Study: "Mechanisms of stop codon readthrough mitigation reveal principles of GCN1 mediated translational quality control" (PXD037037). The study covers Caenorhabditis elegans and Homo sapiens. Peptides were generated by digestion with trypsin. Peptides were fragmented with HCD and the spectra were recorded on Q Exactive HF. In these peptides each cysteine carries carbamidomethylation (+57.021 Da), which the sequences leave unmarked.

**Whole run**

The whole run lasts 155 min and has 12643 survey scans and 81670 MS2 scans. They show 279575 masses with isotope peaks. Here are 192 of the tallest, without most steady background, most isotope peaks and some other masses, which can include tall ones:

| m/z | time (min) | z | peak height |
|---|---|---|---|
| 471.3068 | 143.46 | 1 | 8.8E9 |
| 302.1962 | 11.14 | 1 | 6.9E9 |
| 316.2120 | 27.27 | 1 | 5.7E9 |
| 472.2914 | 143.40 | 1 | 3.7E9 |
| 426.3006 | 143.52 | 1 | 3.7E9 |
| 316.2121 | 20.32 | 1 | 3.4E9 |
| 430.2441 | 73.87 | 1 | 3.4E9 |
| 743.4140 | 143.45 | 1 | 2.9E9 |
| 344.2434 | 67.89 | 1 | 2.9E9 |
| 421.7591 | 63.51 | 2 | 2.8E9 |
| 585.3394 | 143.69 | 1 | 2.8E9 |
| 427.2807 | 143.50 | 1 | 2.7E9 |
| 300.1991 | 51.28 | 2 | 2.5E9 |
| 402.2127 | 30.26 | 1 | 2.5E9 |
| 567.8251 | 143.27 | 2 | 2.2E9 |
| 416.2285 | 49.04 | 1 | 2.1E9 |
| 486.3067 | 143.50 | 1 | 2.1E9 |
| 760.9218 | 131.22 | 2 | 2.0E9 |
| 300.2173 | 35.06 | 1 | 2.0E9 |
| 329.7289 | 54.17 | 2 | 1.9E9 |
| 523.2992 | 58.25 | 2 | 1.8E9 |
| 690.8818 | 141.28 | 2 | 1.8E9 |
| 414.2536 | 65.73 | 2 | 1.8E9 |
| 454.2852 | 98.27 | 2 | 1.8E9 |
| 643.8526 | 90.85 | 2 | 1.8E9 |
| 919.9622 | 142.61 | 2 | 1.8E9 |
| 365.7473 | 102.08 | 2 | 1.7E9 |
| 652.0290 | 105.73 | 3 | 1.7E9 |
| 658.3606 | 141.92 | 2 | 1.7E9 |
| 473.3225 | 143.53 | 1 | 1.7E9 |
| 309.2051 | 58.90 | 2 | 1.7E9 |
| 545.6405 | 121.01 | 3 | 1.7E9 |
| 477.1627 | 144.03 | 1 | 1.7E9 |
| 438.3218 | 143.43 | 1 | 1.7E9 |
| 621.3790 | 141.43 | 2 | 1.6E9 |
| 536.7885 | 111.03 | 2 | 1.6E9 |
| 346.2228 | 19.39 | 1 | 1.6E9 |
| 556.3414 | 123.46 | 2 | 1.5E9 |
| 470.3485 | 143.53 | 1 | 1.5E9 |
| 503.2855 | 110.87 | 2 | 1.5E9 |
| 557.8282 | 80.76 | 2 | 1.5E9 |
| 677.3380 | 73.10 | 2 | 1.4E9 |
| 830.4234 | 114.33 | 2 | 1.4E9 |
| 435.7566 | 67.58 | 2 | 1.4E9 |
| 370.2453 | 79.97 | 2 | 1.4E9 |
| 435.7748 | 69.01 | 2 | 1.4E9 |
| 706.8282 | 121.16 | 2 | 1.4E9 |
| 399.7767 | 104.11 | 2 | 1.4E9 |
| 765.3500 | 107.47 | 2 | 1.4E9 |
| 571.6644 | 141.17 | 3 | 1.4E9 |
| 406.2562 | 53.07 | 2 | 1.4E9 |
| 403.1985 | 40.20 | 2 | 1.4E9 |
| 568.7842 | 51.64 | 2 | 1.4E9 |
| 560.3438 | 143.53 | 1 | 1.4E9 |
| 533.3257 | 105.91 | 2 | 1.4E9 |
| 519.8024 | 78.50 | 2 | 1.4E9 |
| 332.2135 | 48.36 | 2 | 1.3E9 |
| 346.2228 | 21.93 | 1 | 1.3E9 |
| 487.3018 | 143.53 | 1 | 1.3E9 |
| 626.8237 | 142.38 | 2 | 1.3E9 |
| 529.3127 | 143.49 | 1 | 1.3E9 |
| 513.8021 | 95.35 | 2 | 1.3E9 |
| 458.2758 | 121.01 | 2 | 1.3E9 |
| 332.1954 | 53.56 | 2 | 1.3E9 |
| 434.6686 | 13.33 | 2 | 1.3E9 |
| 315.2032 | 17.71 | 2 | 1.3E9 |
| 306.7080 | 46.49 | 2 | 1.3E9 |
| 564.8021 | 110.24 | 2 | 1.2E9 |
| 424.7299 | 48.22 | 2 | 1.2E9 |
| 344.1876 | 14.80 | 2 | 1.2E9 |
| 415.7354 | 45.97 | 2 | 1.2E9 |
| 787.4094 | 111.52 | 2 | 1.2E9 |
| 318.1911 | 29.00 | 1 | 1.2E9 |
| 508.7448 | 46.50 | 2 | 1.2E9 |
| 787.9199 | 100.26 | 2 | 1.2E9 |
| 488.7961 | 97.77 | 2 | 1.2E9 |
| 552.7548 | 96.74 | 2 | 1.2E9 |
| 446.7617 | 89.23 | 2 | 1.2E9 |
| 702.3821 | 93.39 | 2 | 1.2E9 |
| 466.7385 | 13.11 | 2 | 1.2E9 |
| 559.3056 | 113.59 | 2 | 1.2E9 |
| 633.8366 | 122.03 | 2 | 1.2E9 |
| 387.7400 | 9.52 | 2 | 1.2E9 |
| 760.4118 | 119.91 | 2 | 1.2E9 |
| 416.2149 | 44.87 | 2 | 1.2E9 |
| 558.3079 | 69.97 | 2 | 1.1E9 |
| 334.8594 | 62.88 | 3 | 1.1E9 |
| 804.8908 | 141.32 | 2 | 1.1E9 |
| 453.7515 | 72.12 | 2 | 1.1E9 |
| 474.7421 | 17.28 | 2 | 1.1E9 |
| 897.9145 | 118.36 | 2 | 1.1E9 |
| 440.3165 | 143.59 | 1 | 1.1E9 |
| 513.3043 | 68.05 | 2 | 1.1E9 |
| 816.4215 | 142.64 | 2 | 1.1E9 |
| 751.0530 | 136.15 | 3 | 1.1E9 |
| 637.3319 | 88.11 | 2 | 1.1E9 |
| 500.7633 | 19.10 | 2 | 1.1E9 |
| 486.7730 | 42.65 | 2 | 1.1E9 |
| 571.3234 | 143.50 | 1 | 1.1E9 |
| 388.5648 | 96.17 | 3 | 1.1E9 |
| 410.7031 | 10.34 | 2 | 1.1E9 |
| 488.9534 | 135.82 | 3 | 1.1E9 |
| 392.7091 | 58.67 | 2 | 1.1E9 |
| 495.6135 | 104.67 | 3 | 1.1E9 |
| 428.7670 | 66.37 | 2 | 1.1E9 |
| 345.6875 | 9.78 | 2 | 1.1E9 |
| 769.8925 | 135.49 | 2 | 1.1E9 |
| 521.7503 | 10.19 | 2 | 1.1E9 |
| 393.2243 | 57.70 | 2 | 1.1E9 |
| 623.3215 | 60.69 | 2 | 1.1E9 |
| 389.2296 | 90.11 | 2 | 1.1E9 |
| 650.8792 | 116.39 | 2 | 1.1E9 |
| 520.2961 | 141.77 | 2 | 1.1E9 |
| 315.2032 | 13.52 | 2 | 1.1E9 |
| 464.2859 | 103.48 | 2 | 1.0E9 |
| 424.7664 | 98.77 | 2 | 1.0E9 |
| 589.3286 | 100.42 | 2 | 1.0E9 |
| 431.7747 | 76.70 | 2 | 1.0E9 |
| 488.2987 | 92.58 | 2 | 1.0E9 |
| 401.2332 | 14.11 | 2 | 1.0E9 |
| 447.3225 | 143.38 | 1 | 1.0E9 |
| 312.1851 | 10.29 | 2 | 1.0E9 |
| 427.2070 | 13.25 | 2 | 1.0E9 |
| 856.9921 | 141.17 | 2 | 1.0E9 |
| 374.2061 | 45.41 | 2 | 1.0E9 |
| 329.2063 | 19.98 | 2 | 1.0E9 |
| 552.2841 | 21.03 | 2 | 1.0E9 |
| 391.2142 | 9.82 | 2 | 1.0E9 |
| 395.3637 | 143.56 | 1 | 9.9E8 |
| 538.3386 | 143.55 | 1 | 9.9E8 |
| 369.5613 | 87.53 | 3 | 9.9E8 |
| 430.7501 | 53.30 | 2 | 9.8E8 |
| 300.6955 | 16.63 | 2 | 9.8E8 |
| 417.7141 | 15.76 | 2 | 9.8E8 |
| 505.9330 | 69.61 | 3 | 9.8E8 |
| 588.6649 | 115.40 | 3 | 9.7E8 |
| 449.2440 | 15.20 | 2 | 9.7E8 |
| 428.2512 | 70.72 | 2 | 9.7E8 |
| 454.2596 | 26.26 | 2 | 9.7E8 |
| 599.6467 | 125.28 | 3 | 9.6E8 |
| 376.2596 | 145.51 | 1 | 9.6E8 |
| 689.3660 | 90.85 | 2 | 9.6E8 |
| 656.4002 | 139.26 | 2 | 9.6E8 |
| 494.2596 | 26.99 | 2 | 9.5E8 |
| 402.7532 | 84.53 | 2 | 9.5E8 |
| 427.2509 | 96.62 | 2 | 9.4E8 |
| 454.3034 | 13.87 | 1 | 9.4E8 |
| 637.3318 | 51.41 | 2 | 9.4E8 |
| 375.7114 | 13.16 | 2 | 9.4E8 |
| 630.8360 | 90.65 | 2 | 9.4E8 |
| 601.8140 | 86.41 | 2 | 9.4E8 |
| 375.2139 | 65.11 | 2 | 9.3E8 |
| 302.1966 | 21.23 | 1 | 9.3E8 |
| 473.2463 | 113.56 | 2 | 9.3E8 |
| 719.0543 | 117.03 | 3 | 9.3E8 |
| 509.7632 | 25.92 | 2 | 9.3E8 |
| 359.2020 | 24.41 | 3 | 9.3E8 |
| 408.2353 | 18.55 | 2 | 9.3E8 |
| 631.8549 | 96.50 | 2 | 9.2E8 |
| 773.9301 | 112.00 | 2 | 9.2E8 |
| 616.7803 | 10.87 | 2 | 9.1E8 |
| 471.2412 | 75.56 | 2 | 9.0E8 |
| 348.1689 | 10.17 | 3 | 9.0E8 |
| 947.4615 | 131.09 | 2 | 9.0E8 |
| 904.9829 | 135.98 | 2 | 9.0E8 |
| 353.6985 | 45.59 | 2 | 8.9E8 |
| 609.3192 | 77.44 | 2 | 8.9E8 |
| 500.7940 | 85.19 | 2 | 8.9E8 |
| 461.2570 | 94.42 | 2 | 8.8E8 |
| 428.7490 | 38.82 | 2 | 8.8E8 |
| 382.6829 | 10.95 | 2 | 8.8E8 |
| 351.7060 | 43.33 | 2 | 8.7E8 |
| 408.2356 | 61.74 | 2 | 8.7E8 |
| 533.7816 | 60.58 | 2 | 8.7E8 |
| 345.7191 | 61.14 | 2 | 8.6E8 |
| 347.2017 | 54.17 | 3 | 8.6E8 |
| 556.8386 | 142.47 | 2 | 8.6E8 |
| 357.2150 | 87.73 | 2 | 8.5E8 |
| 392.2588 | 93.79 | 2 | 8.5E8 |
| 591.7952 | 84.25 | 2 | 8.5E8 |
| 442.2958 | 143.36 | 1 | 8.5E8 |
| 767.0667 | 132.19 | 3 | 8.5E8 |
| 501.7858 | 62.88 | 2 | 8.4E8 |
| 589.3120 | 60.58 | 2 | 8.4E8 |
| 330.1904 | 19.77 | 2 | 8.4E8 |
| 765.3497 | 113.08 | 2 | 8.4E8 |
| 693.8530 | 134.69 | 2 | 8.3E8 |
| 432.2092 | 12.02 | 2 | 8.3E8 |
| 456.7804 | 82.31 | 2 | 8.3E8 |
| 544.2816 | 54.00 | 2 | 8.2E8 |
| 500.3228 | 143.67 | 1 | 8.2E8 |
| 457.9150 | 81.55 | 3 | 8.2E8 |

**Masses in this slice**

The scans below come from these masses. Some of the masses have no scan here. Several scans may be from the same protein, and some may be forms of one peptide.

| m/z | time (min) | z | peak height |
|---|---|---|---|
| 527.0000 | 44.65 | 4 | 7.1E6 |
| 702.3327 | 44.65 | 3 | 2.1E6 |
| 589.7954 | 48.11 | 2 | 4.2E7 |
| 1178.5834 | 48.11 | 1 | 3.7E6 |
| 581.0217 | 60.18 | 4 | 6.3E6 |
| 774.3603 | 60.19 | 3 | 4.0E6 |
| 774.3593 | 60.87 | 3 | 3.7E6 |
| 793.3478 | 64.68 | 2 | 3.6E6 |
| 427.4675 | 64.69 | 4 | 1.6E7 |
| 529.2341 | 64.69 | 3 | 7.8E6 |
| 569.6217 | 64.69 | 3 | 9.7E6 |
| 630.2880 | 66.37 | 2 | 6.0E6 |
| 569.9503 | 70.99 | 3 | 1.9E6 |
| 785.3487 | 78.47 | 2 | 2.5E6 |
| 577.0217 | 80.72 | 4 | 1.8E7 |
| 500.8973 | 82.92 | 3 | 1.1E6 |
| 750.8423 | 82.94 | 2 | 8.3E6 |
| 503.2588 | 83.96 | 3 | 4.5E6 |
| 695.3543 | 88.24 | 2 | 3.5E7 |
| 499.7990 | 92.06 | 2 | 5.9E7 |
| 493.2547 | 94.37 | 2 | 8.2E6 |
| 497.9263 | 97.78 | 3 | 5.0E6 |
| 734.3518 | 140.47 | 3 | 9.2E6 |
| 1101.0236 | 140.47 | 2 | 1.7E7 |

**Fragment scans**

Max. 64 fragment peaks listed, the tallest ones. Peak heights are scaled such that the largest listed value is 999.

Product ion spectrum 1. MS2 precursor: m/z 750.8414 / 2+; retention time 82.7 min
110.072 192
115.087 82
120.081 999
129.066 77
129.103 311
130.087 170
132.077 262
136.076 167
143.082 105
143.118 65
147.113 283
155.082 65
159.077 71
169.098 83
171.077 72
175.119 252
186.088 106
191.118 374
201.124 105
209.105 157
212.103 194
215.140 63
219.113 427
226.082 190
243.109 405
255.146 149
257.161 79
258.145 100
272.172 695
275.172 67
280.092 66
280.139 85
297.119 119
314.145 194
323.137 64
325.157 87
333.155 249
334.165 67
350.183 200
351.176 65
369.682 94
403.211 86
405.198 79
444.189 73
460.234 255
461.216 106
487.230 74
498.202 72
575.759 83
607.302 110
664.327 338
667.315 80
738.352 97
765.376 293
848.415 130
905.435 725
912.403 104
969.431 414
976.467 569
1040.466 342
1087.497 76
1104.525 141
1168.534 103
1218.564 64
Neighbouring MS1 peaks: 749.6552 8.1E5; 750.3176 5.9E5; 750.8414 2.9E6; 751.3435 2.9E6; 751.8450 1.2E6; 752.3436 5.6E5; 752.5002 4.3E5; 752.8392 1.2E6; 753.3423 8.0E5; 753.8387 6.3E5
Ions assigned: 175.119 is y1; 272.172 is y2; 403.211 is y3; 460.234 is y4; 607.302 is y5; 664.327 is y6; 765.376 is y7; 912.403 is y8; 969.431 is y9; 1040.466 is y10; 1168.534 is y11; 219.113 is b2; 333.155 is b3; 461.216 is b4; 255.146 is y2-NH3; 848.415 is y8-CH4SO; 905.435 is y9-CH4SO; 976.467 is y10-CH4SO; 1104.525 is y11-CH4SO; 575.759 is y11-H2O++; 1218.564 is y12-CH4SO; 444.189 is b4-NH3; 191.118 is a2; 129.066 is int(AG); 159.077 is int(TG); 186.088 is int(AN); 243.109 is int(NQ); 314.145 is int(ANQ); 120.081 is immonium F
Possible peptides:
1. FANQAGM(+15.99)TGFGMPR (99%)

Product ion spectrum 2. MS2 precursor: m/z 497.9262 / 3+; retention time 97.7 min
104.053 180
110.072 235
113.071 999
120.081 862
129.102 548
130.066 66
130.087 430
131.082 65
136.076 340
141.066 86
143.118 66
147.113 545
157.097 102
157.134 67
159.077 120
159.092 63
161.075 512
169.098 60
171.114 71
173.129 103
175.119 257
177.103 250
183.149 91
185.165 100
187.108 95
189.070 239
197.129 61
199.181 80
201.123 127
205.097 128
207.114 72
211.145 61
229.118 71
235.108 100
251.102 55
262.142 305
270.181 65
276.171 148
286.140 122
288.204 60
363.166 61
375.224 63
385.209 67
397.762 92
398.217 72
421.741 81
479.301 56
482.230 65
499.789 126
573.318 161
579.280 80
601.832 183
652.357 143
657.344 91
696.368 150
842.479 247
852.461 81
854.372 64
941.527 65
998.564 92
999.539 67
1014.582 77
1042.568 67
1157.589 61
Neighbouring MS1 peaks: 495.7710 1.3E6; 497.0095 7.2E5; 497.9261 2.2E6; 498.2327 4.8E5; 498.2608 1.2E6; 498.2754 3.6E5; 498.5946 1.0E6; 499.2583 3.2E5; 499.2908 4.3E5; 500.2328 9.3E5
Ions assigned: 147.113 is y1; 262.142 is y2; 375.224 is y3; 842.479 is y7; 421.741 is y7++; 941.527 is y8; 998.564 is y9; 499.789 is y9++; 573.318 is y10++; 601.832 is y11++; 652.357 is y12++; 189.070 is b2; 129.102 is y1-H2O; 130.087 is y1-NH3; 161.075 is a2; 131.082 is int(TG-CO); 141.066 is int(TG-H2O); 157.097 is int(GV); 159.077 is int(TG); 177.103 is int(GF-CO); 197.129 is int(VP); 201.123 is int(ID-CO); 205.097 is int(GF); 229.118 is int(ID); 363.166 is int(TGFG); 696.368 is int(PRDVID); 104.053 is immonium M; 120.081 is immonium F
Possible peptides:
1. GMTGFGVPRDVIDK (99%)

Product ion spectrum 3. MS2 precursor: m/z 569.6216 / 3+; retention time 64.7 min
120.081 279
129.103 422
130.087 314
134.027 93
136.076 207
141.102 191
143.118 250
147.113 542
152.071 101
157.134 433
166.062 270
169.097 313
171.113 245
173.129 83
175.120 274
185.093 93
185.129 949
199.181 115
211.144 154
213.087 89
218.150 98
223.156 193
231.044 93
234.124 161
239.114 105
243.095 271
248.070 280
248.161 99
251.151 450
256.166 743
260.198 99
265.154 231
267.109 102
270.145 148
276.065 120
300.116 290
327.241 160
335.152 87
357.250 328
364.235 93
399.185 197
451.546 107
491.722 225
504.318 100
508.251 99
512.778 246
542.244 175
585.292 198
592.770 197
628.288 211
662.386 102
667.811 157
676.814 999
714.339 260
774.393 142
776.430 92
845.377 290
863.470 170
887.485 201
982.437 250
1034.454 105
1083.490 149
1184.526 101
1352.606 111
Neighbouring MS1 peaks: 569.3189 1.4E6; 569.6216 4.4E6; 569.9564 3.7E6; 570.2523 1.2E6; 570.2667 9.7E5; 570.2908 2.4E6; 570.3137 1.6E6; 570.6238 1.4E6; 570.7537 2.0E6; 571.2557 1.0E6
Ions assigned: 175.120 is y1; 335.152 is y2; 585.292 is y4; 714.339 is y5; 845.377 is y6; 982.437 is y7; 491.722 is y7++; 1083.490 is y8; 542.244 is y8++; 1184.526 is y9; 592.770 is y9++; 628.288 is y10++; 676.814 is y11++; 508.251 is y13+++; 185.129 is b2; 256.166 is b3; 667.811 is y11-H2O++; 157.134 is a2; 141.102 is int(PA-CO); 143.118 is int(AV-CO); 169.097 is int(PA); 171.113 is int(AV); 223.156 is int(HL-CO); 239.114 is int(TH); 251.151 is int(HL); 267.109 is int(EH); 270.145 is int(PAT)
Possible peptides:
1. LAAVPATTHMEHLCR (99%)

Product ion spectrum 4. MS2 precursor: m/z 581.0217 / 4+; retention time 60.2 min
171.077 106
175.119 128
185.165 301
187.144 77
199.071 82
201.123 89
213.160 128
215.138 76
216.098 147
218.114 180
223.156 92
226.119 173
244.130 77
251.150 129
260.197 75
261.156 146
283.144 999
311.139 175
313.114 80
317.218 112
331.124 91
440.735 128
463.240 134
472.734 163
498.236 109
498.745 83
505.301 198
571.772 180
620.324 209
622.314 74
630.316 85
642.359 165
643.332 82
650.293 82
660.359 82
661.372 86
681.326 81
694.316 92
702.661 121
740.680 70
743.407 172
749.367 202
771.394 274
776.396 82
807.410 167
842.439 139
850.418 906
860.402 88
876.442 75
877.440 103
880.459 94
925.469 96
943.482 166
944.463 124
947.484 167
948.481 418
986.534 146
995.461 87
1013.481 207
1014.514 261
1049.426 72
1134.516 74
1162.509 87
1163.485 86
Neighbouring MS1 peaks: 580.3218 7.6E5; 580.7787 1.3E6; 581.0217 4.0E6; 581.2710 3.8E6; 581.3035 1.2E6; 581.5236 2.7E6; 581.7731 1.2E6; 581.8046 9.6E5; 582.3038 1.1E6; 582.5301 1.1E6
Ions assigned: 261.156 is y2; 694.316 is y6; 807.410 is y7; 944.463 is y8; 472.734 is y8++; 702.661 is y18+++; 740.680 is y19+++; 216.098 is b2; 331.124 is b3; 244.130 is y2-NH3; 630.316 is y6-CH4SO; 743.407 is y7-CH4SO; 880.459 is y8-CH4SO; 440.735 is y8-CH4SO++; 622.314 is y11-H2O++; 199.071 is b2-NH3; 313.114 is b3-H2O
Possible peptides:
1. TNDQDRDSQGFIHLQM(+15.99)GTNK (90%)
Likely also present: FYTEDSTGLK (2+, m/z 580.78): 260.197 is y2; 311.139 is b2; 317.218 is y3; 505.301 is y5; 620.324 is y6; 749.367 is y7; 850.418 is y8; 1013.481 is y9

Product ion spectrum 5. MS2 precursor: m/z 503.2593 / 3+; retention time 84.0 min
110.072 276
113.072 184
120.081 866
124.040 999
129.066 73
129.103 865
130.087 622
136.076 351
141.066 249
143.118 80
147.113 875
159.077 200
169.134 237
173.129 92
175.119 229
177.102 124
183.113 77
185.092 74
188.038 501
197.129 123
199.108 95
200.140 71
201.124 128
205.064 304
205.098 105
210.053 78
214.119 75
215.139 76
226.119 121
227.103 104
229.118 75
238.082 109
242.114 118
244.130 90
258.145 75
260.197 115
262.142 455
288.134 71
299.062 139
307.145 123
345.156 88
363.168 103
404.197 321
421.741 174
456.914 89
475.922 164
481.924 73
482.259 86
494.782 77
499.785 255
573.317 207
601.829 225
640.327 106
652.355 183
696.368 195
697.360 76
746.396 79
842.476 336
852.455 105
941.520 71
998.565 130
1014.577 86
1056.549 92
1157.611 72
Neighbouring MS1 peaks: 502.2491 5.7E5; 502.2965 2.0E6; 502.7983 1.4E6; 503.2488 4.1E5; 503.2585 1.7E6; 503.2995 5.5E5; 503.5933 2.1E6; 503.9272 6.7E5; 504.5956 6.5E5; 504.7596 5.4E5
Against scan 2, this peptide measures about 16.00 Da heavier. Recurring here: that scan's y2, y7, y7++, y9, y9++, y10++, y11++ and y12++. Shifted by that mass: that scan's b2 to 205.064.
Ions assigned: 147.113 is y1; 262.142 is y2; 842.476 is y7; 421.741 is y7++; 998.565 is y9; 499.785 is y9++; 573.317 is y10++; 601.829 is y11++; 652.355 is y12++; 205.064 is b2; 129.103 is y1-H2O; 130.087 is y1-NH3; 244.130 is y2-H2O; 141.066 is b2-CH4SO; 242.114 is b3-CH4SO; 481.924 is prec-CH4SO+++; 363.168 is int(TGFG); 696.368 is int(PRDVID); 120.081 is immonium F; 482.259 is prec-CH4SO+++ 13C
Possible peptides:
1. GM(+15.99)TGFGVPRDVIDK (99%)

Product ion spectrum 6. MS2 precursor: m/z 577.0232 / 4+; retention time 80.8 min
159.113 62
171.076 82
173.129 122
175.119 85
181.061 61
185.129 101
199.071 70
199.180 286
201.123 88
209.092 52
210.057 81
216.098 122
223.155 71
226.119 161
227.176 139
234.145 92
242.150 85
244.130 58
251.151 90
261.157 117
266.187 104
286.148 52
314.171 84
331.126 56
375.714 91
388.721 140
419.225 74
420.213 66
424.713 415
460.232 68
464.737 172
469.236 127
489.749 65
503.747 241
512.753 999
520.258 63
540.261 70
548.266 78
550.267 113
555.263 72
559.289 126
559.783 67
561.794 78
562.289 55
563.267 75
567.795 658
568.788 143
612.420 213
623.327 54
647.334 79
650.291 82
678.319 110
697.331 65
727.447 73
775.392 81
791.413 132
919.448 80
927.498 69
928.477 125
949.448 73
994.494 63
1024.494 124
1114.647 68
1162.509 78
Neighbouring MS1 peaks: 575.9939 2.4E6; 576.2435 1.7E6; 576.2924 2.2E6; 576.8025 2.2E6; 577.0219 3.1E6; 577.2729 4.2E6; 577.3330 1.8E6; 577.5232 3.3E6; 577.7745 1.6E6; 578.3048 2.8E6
Compared with scan 4, this peptide measures about 15.99 Da lighter. Recurring here: that scan's b2, b3 and y2. Moved by the same mass, divided by the ion's charge: that scan's y6 to 678.319, y7 to 791.413, y8 to 928.477, y8++ to 464.737, y18+++ to 697.331.
Ions assigned: 261.157 is y2; 419.225 is y4; 550.267 is y5; 678.319 is y6; 791.413 is y7; 928.477 is y8; 464.737 is y8++; 623.327 is y11++; 697.331 is y18+++; 216.098 is b2; 331.126 is b3; 244.130 is y2-NH3; 199.071 is b2-NH3
Possible peptides:
1. TNDQDRDSQGFIHLQMGTNK (90%)

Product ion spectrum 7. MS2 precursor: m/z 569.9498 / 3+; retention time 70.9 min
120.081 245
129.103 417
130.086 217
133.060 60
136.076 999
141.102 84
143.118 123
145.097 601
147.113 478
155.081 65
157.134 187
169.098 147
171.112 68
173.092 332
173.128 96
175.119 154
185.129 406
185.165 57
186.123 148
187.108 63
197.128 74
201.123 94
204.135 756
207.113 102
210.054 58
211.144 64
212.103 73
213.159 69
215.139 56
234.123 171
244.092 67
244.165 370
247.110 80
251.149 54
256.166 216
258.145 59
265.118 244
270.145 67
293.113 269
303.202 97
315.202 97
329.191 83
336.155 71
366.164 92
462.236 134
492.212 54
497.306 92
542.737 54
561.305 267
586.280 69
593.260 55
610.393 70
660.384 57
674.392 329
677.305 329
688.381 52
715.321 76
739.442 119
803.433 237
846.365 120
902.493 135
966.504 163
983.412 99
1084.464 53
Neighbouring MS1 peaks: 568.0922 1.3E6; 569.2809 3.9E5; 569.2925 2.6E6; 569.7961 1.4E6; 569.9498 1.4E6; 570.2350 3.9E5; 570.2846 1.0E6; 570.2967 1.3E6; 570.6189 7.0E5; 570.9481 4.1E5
Ions assigned: 586.280 is y4; 715.321 is y5; 846.365 is y6; 983.412 is y7; 492.212 is y7++; 1084.464 is y8; 542.737 is y8++; 593.260 is y9++; 677.305 is y11++; 185.129 is b2; 256.166 is b3; 157.134 is a2
Possible peptides:
1. LAAVPATTHMEHLCR(+0.98) (45%)

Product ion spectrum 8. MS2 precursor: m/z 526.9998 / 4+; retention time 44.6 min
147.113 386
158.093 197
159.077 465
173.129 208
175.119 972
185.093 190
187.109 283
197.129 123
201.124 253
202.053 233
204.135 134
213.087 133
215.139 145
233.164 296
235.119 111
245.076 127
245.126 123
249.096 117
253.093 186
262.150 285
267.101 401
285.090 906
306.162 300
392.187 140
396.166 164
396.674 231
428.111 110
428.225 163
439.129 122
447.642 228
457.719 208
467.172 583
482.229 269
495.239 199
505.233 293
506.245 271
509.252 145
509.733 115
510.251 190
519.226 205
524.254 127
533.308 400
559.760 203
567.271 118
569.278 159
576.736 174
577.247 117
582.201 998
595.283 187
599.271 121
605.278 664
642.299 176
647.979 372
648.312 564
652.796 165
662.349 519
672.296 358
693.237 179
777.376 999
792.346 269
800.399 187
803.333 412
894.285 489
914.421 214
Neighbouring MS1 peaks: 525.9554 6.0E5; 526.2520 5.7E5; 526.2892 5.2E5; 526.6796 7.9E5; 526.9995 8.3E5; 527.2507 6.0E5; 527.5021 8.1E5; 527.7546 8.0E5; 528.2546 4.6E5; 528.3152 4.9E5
Ions assigned: 175.119 is y1; 262.150 is y2; 533.308 is y5; 662.349 is y6; 777.376 is y7; 914.421 is y8; 457.719 is y8++; 506.245 is y9++; 605.278 is y16+++; 647.979 is y17+++; 482.229 is b8++; 158.093 is y1-NH3; 245.126 is y2-NH3; 428.225 is int(VRGD); 648.312 is y17+++ 13C
Possible peptides:
1. YKDEVRGDMPHDEGTLSR (99%)

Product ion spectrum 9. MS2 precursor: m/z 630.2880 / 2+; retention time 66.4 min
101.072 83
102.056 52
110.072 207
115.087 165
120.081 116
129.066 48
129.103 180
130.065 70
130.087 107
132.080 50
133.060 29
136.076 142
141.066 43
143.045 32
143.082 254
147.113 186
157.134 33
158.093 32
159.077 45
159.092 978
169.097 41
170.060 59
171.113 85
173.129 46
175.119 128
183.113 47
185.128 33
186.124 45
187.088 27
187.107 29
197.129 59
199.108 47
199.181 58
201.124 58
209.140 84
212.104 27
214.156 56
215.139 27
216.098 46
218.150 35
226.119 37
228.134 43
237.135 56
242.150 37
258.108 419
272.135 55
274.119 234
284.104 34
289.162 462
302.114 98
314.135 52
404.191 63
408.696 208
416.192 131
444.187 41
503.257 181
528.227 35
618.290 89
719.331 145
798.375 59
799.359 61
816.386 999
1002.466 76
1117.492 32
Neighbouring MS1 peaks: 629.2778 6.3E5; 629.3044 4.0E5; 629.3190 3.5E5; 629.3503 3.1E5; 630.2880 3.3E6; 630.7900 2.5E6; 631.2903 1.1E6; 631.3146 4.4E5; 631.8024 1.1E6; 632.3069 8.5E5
Ions assigned: 175.119 is y1; 289.162 is y2; 404.191 is y3; 503.257 is y4; 618.290 is y5; 719.331 is y6; 816.386 is y7; 408.696 is y7++; 1002.466 is y8; 1117.492 is y9; 143.082 is b2; 258.108 is b3; 444.187 is b4; 158.093 is y1-NH3; 272.135 is y2-NH3; 798.375 is y7-H2O; 799.359 is y7-NH3; 115.087 is a2; 416.192 is a4; 171.113 is int(PT-CO); 199.108 is int(PT); 274.119 is int(DW-CO); 302.114 is int(DW); 314.135 is int(PTD); 528.227 is int(PTDVD); 159.092 is immonium W
Possible peptides:
1. AADWPTDVDNR (99%)

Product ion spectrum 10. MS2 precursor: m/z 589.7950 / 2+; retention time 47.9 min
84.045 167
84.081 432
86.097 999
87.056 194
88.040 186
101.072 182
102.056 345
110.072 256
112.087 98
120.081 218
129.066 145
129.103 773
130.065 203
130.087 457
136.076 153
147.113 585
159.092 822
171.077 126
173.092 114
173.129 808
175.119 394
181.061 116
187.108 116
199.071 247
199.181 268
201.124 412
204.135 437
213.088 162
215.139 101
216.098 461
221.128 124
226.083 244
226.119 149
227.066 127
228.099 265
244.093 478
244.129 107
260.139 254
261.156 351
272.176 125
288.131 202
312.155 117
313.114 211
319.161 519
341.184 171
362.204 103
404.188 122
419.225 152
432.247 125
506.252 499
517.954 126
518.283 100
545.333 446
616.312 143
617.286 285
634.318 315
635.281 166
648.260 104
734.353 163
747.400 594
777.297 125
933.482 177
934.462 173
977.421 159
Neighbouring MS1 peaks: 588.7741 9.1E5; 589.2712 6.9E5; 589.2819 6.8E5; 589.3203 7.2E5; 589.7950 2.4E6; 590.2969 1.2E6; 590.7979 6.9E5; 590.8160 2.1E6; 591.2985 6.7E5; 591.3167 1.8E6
Ions assigned: 147.113 is y1; 261.156 is y2; 362.204 is y3; 419.225 is y4; 634.318 is y6; 747.400 is y7; 933.482 is y8; 129.103 is y1-H2O; 130.087 is y1-NH3; 244.129 is y2-NH3; 616.312 is y6-H2O; 617.286 is y6-NH3; 228.099 is b3-H2O; 84.045 is immonium Q-NH3; 84.081 is immonium K-NH3; 86.097 is immonium L/I; 87.056 is immonium N; 101.072 is immonium Q; 159.092 is immonium W
Possible peptides:
1. GSTWLQSGTNK (99%)

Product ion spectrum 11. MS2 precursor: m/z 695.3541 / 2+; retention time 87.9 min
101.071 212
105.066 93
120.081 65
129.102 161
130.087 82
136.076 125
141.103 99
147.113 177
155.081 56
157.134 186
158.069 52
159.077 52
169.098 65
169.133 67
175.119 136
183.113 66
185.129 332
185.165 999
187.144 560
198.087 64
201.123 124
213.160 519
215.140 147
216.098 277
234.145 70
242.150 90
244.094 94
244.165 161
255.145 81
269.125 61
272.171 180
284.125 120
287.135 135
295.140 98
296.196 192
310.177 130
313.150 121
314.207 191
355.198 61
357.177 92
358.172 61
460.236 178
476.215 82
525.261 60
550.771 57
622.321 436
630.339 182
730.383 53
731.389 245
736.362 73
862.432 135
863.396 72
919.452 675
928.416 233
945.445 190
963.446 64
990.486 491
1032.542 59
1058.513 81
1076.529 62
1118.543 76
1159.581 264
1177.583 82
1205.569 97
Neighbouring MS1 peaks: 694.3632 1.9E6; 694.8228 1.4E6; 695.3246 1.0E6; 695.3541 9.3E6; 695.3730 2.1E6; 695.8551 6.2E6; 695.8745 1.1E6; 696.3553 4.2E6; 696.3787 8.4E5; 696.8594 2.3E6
Ions assigned: 175.119 is y1; 272.171 is y2; 460.236 is y4; 630.339 is y6; 731.389 is y7; 862.432 is y8; 919.452 is y9; 990.486 is y10; 1205.569 is y12; 185.129 is b2; 1118.543 is b12; 255.145 is y2-NH3; 550.771 is y11-H2O++; 157.134 is a2; 244.165 is a3; 269.125 is int(ASQ-H2O); 287.135 is int(ASQ); 358.172 is int(ASQA); 101.071 is immonium Q
Possible peptides:
1. LASQAGMTGIGMPR (99%)

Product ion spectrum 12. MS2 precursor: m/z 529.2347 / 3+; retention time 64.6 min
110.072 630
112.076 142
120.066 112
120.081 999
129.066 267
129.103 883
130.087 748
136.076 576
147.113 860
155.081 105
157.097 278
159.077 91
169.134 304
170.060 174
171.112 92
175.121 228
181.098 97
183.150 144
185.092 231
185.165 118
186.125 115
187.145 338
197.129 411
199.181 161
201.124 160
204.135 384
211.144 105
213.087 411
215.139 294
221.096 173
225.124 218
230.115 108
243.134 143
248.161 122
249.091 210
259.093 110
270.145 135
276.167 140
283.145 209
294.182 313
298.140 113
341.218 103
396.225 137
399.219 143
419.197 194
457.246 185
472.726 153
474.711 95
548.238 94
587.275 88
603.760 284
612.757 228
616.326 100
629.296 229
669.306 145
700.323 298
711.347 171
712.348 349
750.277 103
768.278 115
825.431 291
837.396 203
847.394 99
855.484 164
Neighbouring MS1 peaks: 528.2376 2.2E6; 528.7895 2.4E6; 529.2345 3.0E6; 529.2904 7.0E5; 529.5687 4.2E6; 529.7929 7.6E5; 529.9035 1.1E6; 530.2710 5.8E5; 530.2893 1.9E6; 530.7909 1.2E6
Ions assigned: 147.113 is y1; 294.182 is y2; 457.246 is y3; 629.296 is y5; 700.323 is y6; 837.396 is y7; 419.197 is y7++; 548.238 is y9++; 612.757 is y10++; 669.306 is y11++; 249.091 is b2; 129.103 is y1-H2O; 130.087 is y1-NH3; 474.711 is y8-H2O++; 603.760 is y10-H2O++; 185.092 is b2-CH4SO; 221.096 is a2; 129.066 is int(AG); 187.145 is int(TI-CO); 197.129 is int(TI-H2O); 215.139 is int(TI); 225.124 is int(IE-H2O); 243.134 is int(IE); 259.093 is int(EE); 110.072 is immonium H; 120.081 is immonium F; 136.076 is immonium Y
Possible peptides:
1. M(+15.99)TIEEEHAGDYFK (99%)

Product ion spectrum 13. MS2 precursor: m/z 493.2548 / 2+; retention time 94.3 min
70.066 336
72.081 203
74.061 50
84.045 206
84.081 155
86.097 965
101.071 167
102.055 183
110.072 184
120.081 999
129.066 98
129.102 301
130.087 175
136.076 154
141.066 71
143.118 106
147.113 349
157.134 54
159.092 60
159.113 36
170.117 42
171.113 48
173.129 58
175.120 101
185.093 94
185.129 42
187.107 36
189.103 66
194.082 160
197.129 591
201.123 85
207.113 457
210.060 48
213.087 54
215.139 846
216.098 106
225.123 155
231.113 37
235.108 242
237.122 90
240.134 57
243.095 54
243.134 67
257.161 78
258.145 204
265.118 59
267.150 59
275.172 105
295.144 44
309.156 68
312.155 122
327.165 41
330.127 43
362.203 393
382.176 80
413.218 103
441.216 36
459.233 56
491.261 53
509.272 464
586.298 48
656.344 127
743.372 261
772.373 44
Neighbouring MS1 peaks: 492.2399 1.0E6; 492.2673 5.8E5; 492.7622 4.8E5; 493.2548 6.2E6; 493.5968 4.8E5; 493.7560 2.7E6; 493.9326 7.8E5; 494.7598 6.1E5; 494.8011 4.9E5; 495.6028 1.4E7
Ions assigned: 147.113 is y1; 275.172 is y2; 362.203 is y3; 509.272 is y4; 656.344 is y5; 743.372 is y6; 243.134 is b2; 129.102 is y1-H2O; 130.087 is y1-NH3; 257.161 is y2-H2O; 258.145 is y2-NH3; 491.261 is y4-H2O; 225.123 is b2-H2O; 312.155 is b3-H2O; 102.055 is a1; 215.139 is a2; 173.129 is int(LS-CO); 201.123 is int(LS); 207.113 is int(SF-CO); 216.098 is int(SQ); 235.108 is int(SF); 267.150 is int(FF-CO); 295.144 is int(FF); 382.176 is int(SFF); 84.045 is immonium E-H2O; 84.081 is immonium K-NH3; 86.097 is immonium L/I; 101.071 is immonium Q; 120.081 is immonium F
Possible peptides:
1. ELSFFSQK (99%)

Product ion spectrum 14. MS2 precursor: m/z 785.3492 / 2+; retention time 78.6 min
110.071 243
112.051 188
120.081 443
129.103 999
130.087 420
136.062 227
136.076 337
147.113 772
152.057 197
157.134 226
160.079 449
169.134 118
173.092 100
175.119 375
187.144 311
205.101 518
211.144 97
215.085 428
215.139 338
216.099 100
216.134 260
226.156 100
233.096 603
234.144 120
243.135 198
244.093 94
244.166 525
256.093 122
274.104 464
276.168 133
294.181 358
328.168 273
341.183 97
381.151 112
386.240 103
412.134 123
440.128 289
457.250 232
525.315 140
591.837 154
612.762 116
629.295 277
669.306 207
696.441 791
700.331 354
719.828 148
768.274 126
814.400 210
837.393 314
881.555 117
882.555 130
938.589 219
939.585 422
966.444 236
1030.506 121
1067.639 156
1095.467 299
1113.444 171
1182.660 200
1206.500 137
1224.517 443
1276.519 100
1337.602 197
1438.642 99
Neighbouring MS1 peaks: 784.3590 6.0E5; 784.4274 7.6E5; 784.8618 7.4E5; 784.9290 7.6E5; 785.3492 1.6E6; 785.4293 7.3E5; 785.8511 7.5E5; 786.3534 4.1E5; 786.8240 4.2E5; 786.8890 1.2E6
Compared with scan 12, the neutral mass is about 16.00 Da lighter. Recurring here: that scan's y1, y2, y3, y5, y6, y7, y10++ and y11++. Moved by the same mass: that scan's b2 to 233.096.
Ions assigned: 147.113 is y1; 294.181 is y2; 457.250 is y3; 629.295 is y5; 700.331 is y6; 837.393 is y7; 966.444 is y8; 1095.467 is y9; 1224.517 is y10; 612.762 is y10++; 1337.602 is y11; 669.306 is y11++; 1438.642 is y12; 719.828 is y12++; 233.096 is b2; 1113.444 is b10; 1276.519 is b11; 129.103 is y1-H2O; 130.087 is y1-NH3; 1206.500 is y10-H2O; 215.085 is b2-H2O; 328.168 is b3-H2O; 205.101 is a2; 187.144 is int(TI-CO); 215.139 is int(TI); 243.135 is int(IE); 244.093 is int(AGD); 381.151 is int(HAGD); 110.071 is immonium H; 120.081 is immonium F; 136.076 is immonium Y
Possible peptides:
1. MTIEEEHAGDYFK (99%)

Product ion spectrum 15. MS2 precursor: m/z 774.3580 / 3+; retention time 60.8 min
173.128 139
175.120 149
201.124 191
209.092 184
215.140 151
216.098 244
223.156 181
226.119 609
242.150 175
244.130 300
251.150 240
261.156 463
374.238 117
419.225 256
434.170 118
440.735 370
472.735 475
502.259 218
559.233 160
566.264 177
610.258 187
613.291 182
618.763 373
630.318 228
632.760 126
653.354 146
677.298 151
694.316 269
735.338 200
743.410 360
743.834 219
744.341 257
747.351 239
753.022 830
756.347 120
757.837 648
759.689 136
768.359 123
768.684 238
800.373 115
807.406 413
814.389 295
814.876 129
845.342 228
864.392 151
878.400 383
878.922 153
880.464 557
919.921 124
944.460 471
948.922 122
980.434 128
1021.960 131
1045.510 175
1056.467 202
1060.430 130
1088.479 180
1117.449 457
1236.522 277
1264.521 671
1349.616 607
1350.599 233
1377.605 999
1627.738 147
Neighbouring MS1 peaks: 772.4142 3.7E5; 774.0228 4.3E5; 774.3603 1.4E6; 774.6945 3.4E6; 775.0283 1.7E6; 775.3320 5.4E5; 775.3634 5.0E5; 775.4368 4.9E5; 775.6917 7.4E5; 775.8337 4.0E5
The same neutral mass as scan 4, at another charge. Recurring here: scan 4's b2, y2, y6, y7, y8 and y8++.
Ions assigned: 261.156 is y2; 419.225 is y4; 566.264 is y5; 694.316 is y6; 807.406 is y7; 944.460 is y8; 472.735 is y8++; 216.098 is b2; 845.342 is b7; 1060.430 is b9; 1117.449 is b10; 559.233 is b10++; 1264.521 is b11; 632.760 is b11++; 1377.605 is b12; 757.837 is b13++; 1627.738 is b14; 814.389 is b14++; 878.400 is b15++; 980.434 is b17++; 244.130 is y2-NH3; 502.259 is y5-CH4SO; 630.318 is y6-CH4SO; 677.298 is y6-NH3; 743.410 is y7-CH4SO; 880.464 is y8-CH4SO; 440.735 is y8-CH4SO++; 1021.960 is b18-H2O++; 1236.522 is a11; 1349.616 is a12; 753.022 is prec-CH4SO+++; 768.359 is prec-H2O+++; 768.684 is prec-NH3+++; 223.156 is int(IH-CO); 242.150 is int(LQ); 251.150 is int(IH); 434.170 is int(QM(+15.99)GT)
Possible peptides:
1. TNDQDRDSQGFIHLQM(+15.99)GTNK (99%)

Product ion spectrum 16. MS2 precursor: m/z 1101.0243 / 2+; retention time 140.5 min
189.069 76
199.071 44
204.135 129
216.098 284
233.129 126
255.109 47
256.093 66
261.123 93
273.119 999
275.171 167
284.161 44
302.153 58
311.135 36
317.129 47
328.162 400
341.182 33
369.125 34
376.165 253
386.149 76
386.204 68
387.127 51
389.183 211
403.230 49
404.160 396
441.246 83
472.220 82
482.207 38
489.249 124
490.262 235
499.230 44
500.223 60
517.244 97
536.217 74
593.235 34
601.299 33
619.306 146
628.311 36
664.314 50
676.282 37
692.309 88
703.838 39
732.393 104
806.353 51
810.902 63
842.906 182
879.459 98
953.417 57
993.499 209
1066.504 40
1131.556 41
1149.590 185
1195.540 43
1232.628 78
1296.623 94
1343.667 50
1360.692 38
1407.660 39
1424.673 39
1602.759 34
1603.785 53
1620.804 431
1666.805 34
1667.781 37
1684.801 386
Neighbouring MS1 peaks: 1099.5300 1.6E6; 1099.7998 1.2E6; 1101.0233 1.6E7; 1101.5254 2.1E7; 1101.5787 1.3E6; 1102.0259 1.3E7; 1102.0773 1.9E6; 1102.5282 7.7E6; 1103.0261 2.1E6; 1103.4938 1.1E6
Ions assigned: 204.135 is y2; 275.171 is y3; 403.230 is y4; 490.262 is y5; 619.306 is y6; 732.393 is y7; 879.459 is y8; 993.499 is y9; 1149.590 is y11; 1296.623 is y12; 1424.673 is y13; 1684.801 is y15; 842.906 is y15++; 216.098 is b2; 273.119 is b3; 404.160 is b4; 517.244 is b5; 386.204 is y4-NH3; 601.299 is y6-H2O; 1232.628 is y12-CH4SO; 1360.692 is y13-CH4SO; 1407.660 is y13-NH3; 703.838 is y13-H2O++; 1620.804 is y15-CH4SO; 1667.781 is y15-NH3; 810.902 is y15-CH4SO++; 199.071 is b2-NH3; 255.109 is b3-H2O; 256.093 is b3-NH3; 386.149 is b4-H2O; 499.230 is b5-H2O; 500.223 is b5-NH3; 376.165 is a4; 489.249 is a5; 189.069 is int(GM); 233.129 is int(PY-CO); 261.123 is int(PY); 302.153 is int(GMI); 317.129 is int(QGM); 389.183 is int(PYQ); 536.217 is int(PYQM(+15.99)); 593.235 is int(PYQM(+15.99)G); 692.309 is int(PYQM(+15.99)GV)
Possible peptides:
1. SQGMIPYQM(+15.99)GVNFLESQAGK (99%)

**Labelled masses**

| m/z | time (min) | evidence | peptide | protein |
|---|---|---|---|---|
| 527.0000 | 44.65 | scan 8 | YKDEVRGDMPHDEGTLSR | clik-1 |
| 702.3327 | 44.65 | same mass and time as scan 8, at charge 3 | YKDEVRGDMPHDEGTLSR | clik-1 |
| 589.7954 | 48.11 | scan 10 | GSTWLQSGTNK | clik-1 |
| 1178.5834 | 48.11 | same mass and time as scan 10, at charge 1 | GSTWLQSGTNK | clik-1 |
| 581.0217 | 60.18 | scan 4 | TNDQDRDSQGFIHLQM(+15.99)GTNK | clik-1 |
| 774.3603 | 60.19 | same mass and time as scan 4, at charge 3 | TNDQDRDSQGFIHLQM(+15.99)GTNK | clik-1 |
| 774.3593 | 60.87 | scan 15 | TNDQDRDSQGFIHLQM(+15.99)GTNK | clik-1 |
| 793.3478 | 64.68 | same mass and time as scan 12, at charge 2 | M(+15.99)TIEEEHAGDYFK | pyk-1 |
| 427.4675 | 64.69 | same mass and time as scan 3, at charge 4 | LAAVPATTHMEHLCR | pyk-1 |
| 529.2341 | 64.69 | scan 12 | M(+15.99)TIEEEHAGDYFK | pyk-1 |
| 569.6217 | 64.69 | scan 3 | LAAVPATTHMEHLCR | pyk-1 |
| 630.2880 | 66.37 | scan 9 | AADWPTDVDNR | pyk-1 |
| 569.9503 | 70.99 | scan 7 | LAAVPATTHMEHLCR(+0.98) (only a guess) | pyk-1, if the peptide is right |
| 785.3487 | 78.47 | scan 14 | MTIEEEHAGDYFK | pyk-1 |
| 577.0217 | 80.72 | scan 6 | TNDQDRDSQGFIHLQMGTNK | clik-1 |
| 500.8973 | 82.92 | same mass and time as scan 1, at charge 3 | FANQAGM(+15.99)TGFGMPR | clik-1 |
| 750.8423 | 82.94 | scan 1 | FANQAGM(+15.99)TGFGMPR | clik-1 |
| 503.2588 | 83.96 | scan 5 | GM(+15.99)TGFGVPRDVIDK | clik-1 |
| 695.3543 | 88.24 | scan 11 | LASQAGMTGIGMPR | clik-1 |
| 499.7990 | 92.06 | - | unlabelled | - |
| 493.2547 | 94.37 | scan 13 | ELSFFSQK | pho-5 |
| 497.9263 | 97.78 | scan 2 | GMTGFGVPRDVIDK | clik-1 |
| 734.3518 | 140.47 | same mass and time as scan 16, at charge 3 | SQGMIPYQM(+15.99)GVNFLESQAGK | clik-1 |
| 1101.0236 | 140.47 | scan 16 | SQGMIPYQM(+15.99)GVNFLESQAGK | clik-1 |

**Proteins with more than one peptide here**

- Scans 1, 2, 4, 5, 6, 8, 10, 11, 15 and 16: 7 peptides of Calponin-like protein OV9M (clik-1, Q23050). These scans cover residues 117-130, 150-160, 210-223, 230-263, 269-286 and 321-340 of its 406 residues.
- Scans 3, 9, 12 and 14: 3 peptides of Pyruvate kinase (pyk-1, B7WNA0). These scans cover residues 387-399, 404-418 and 861-871 of its 913 residues. Scan 7 may belong here too.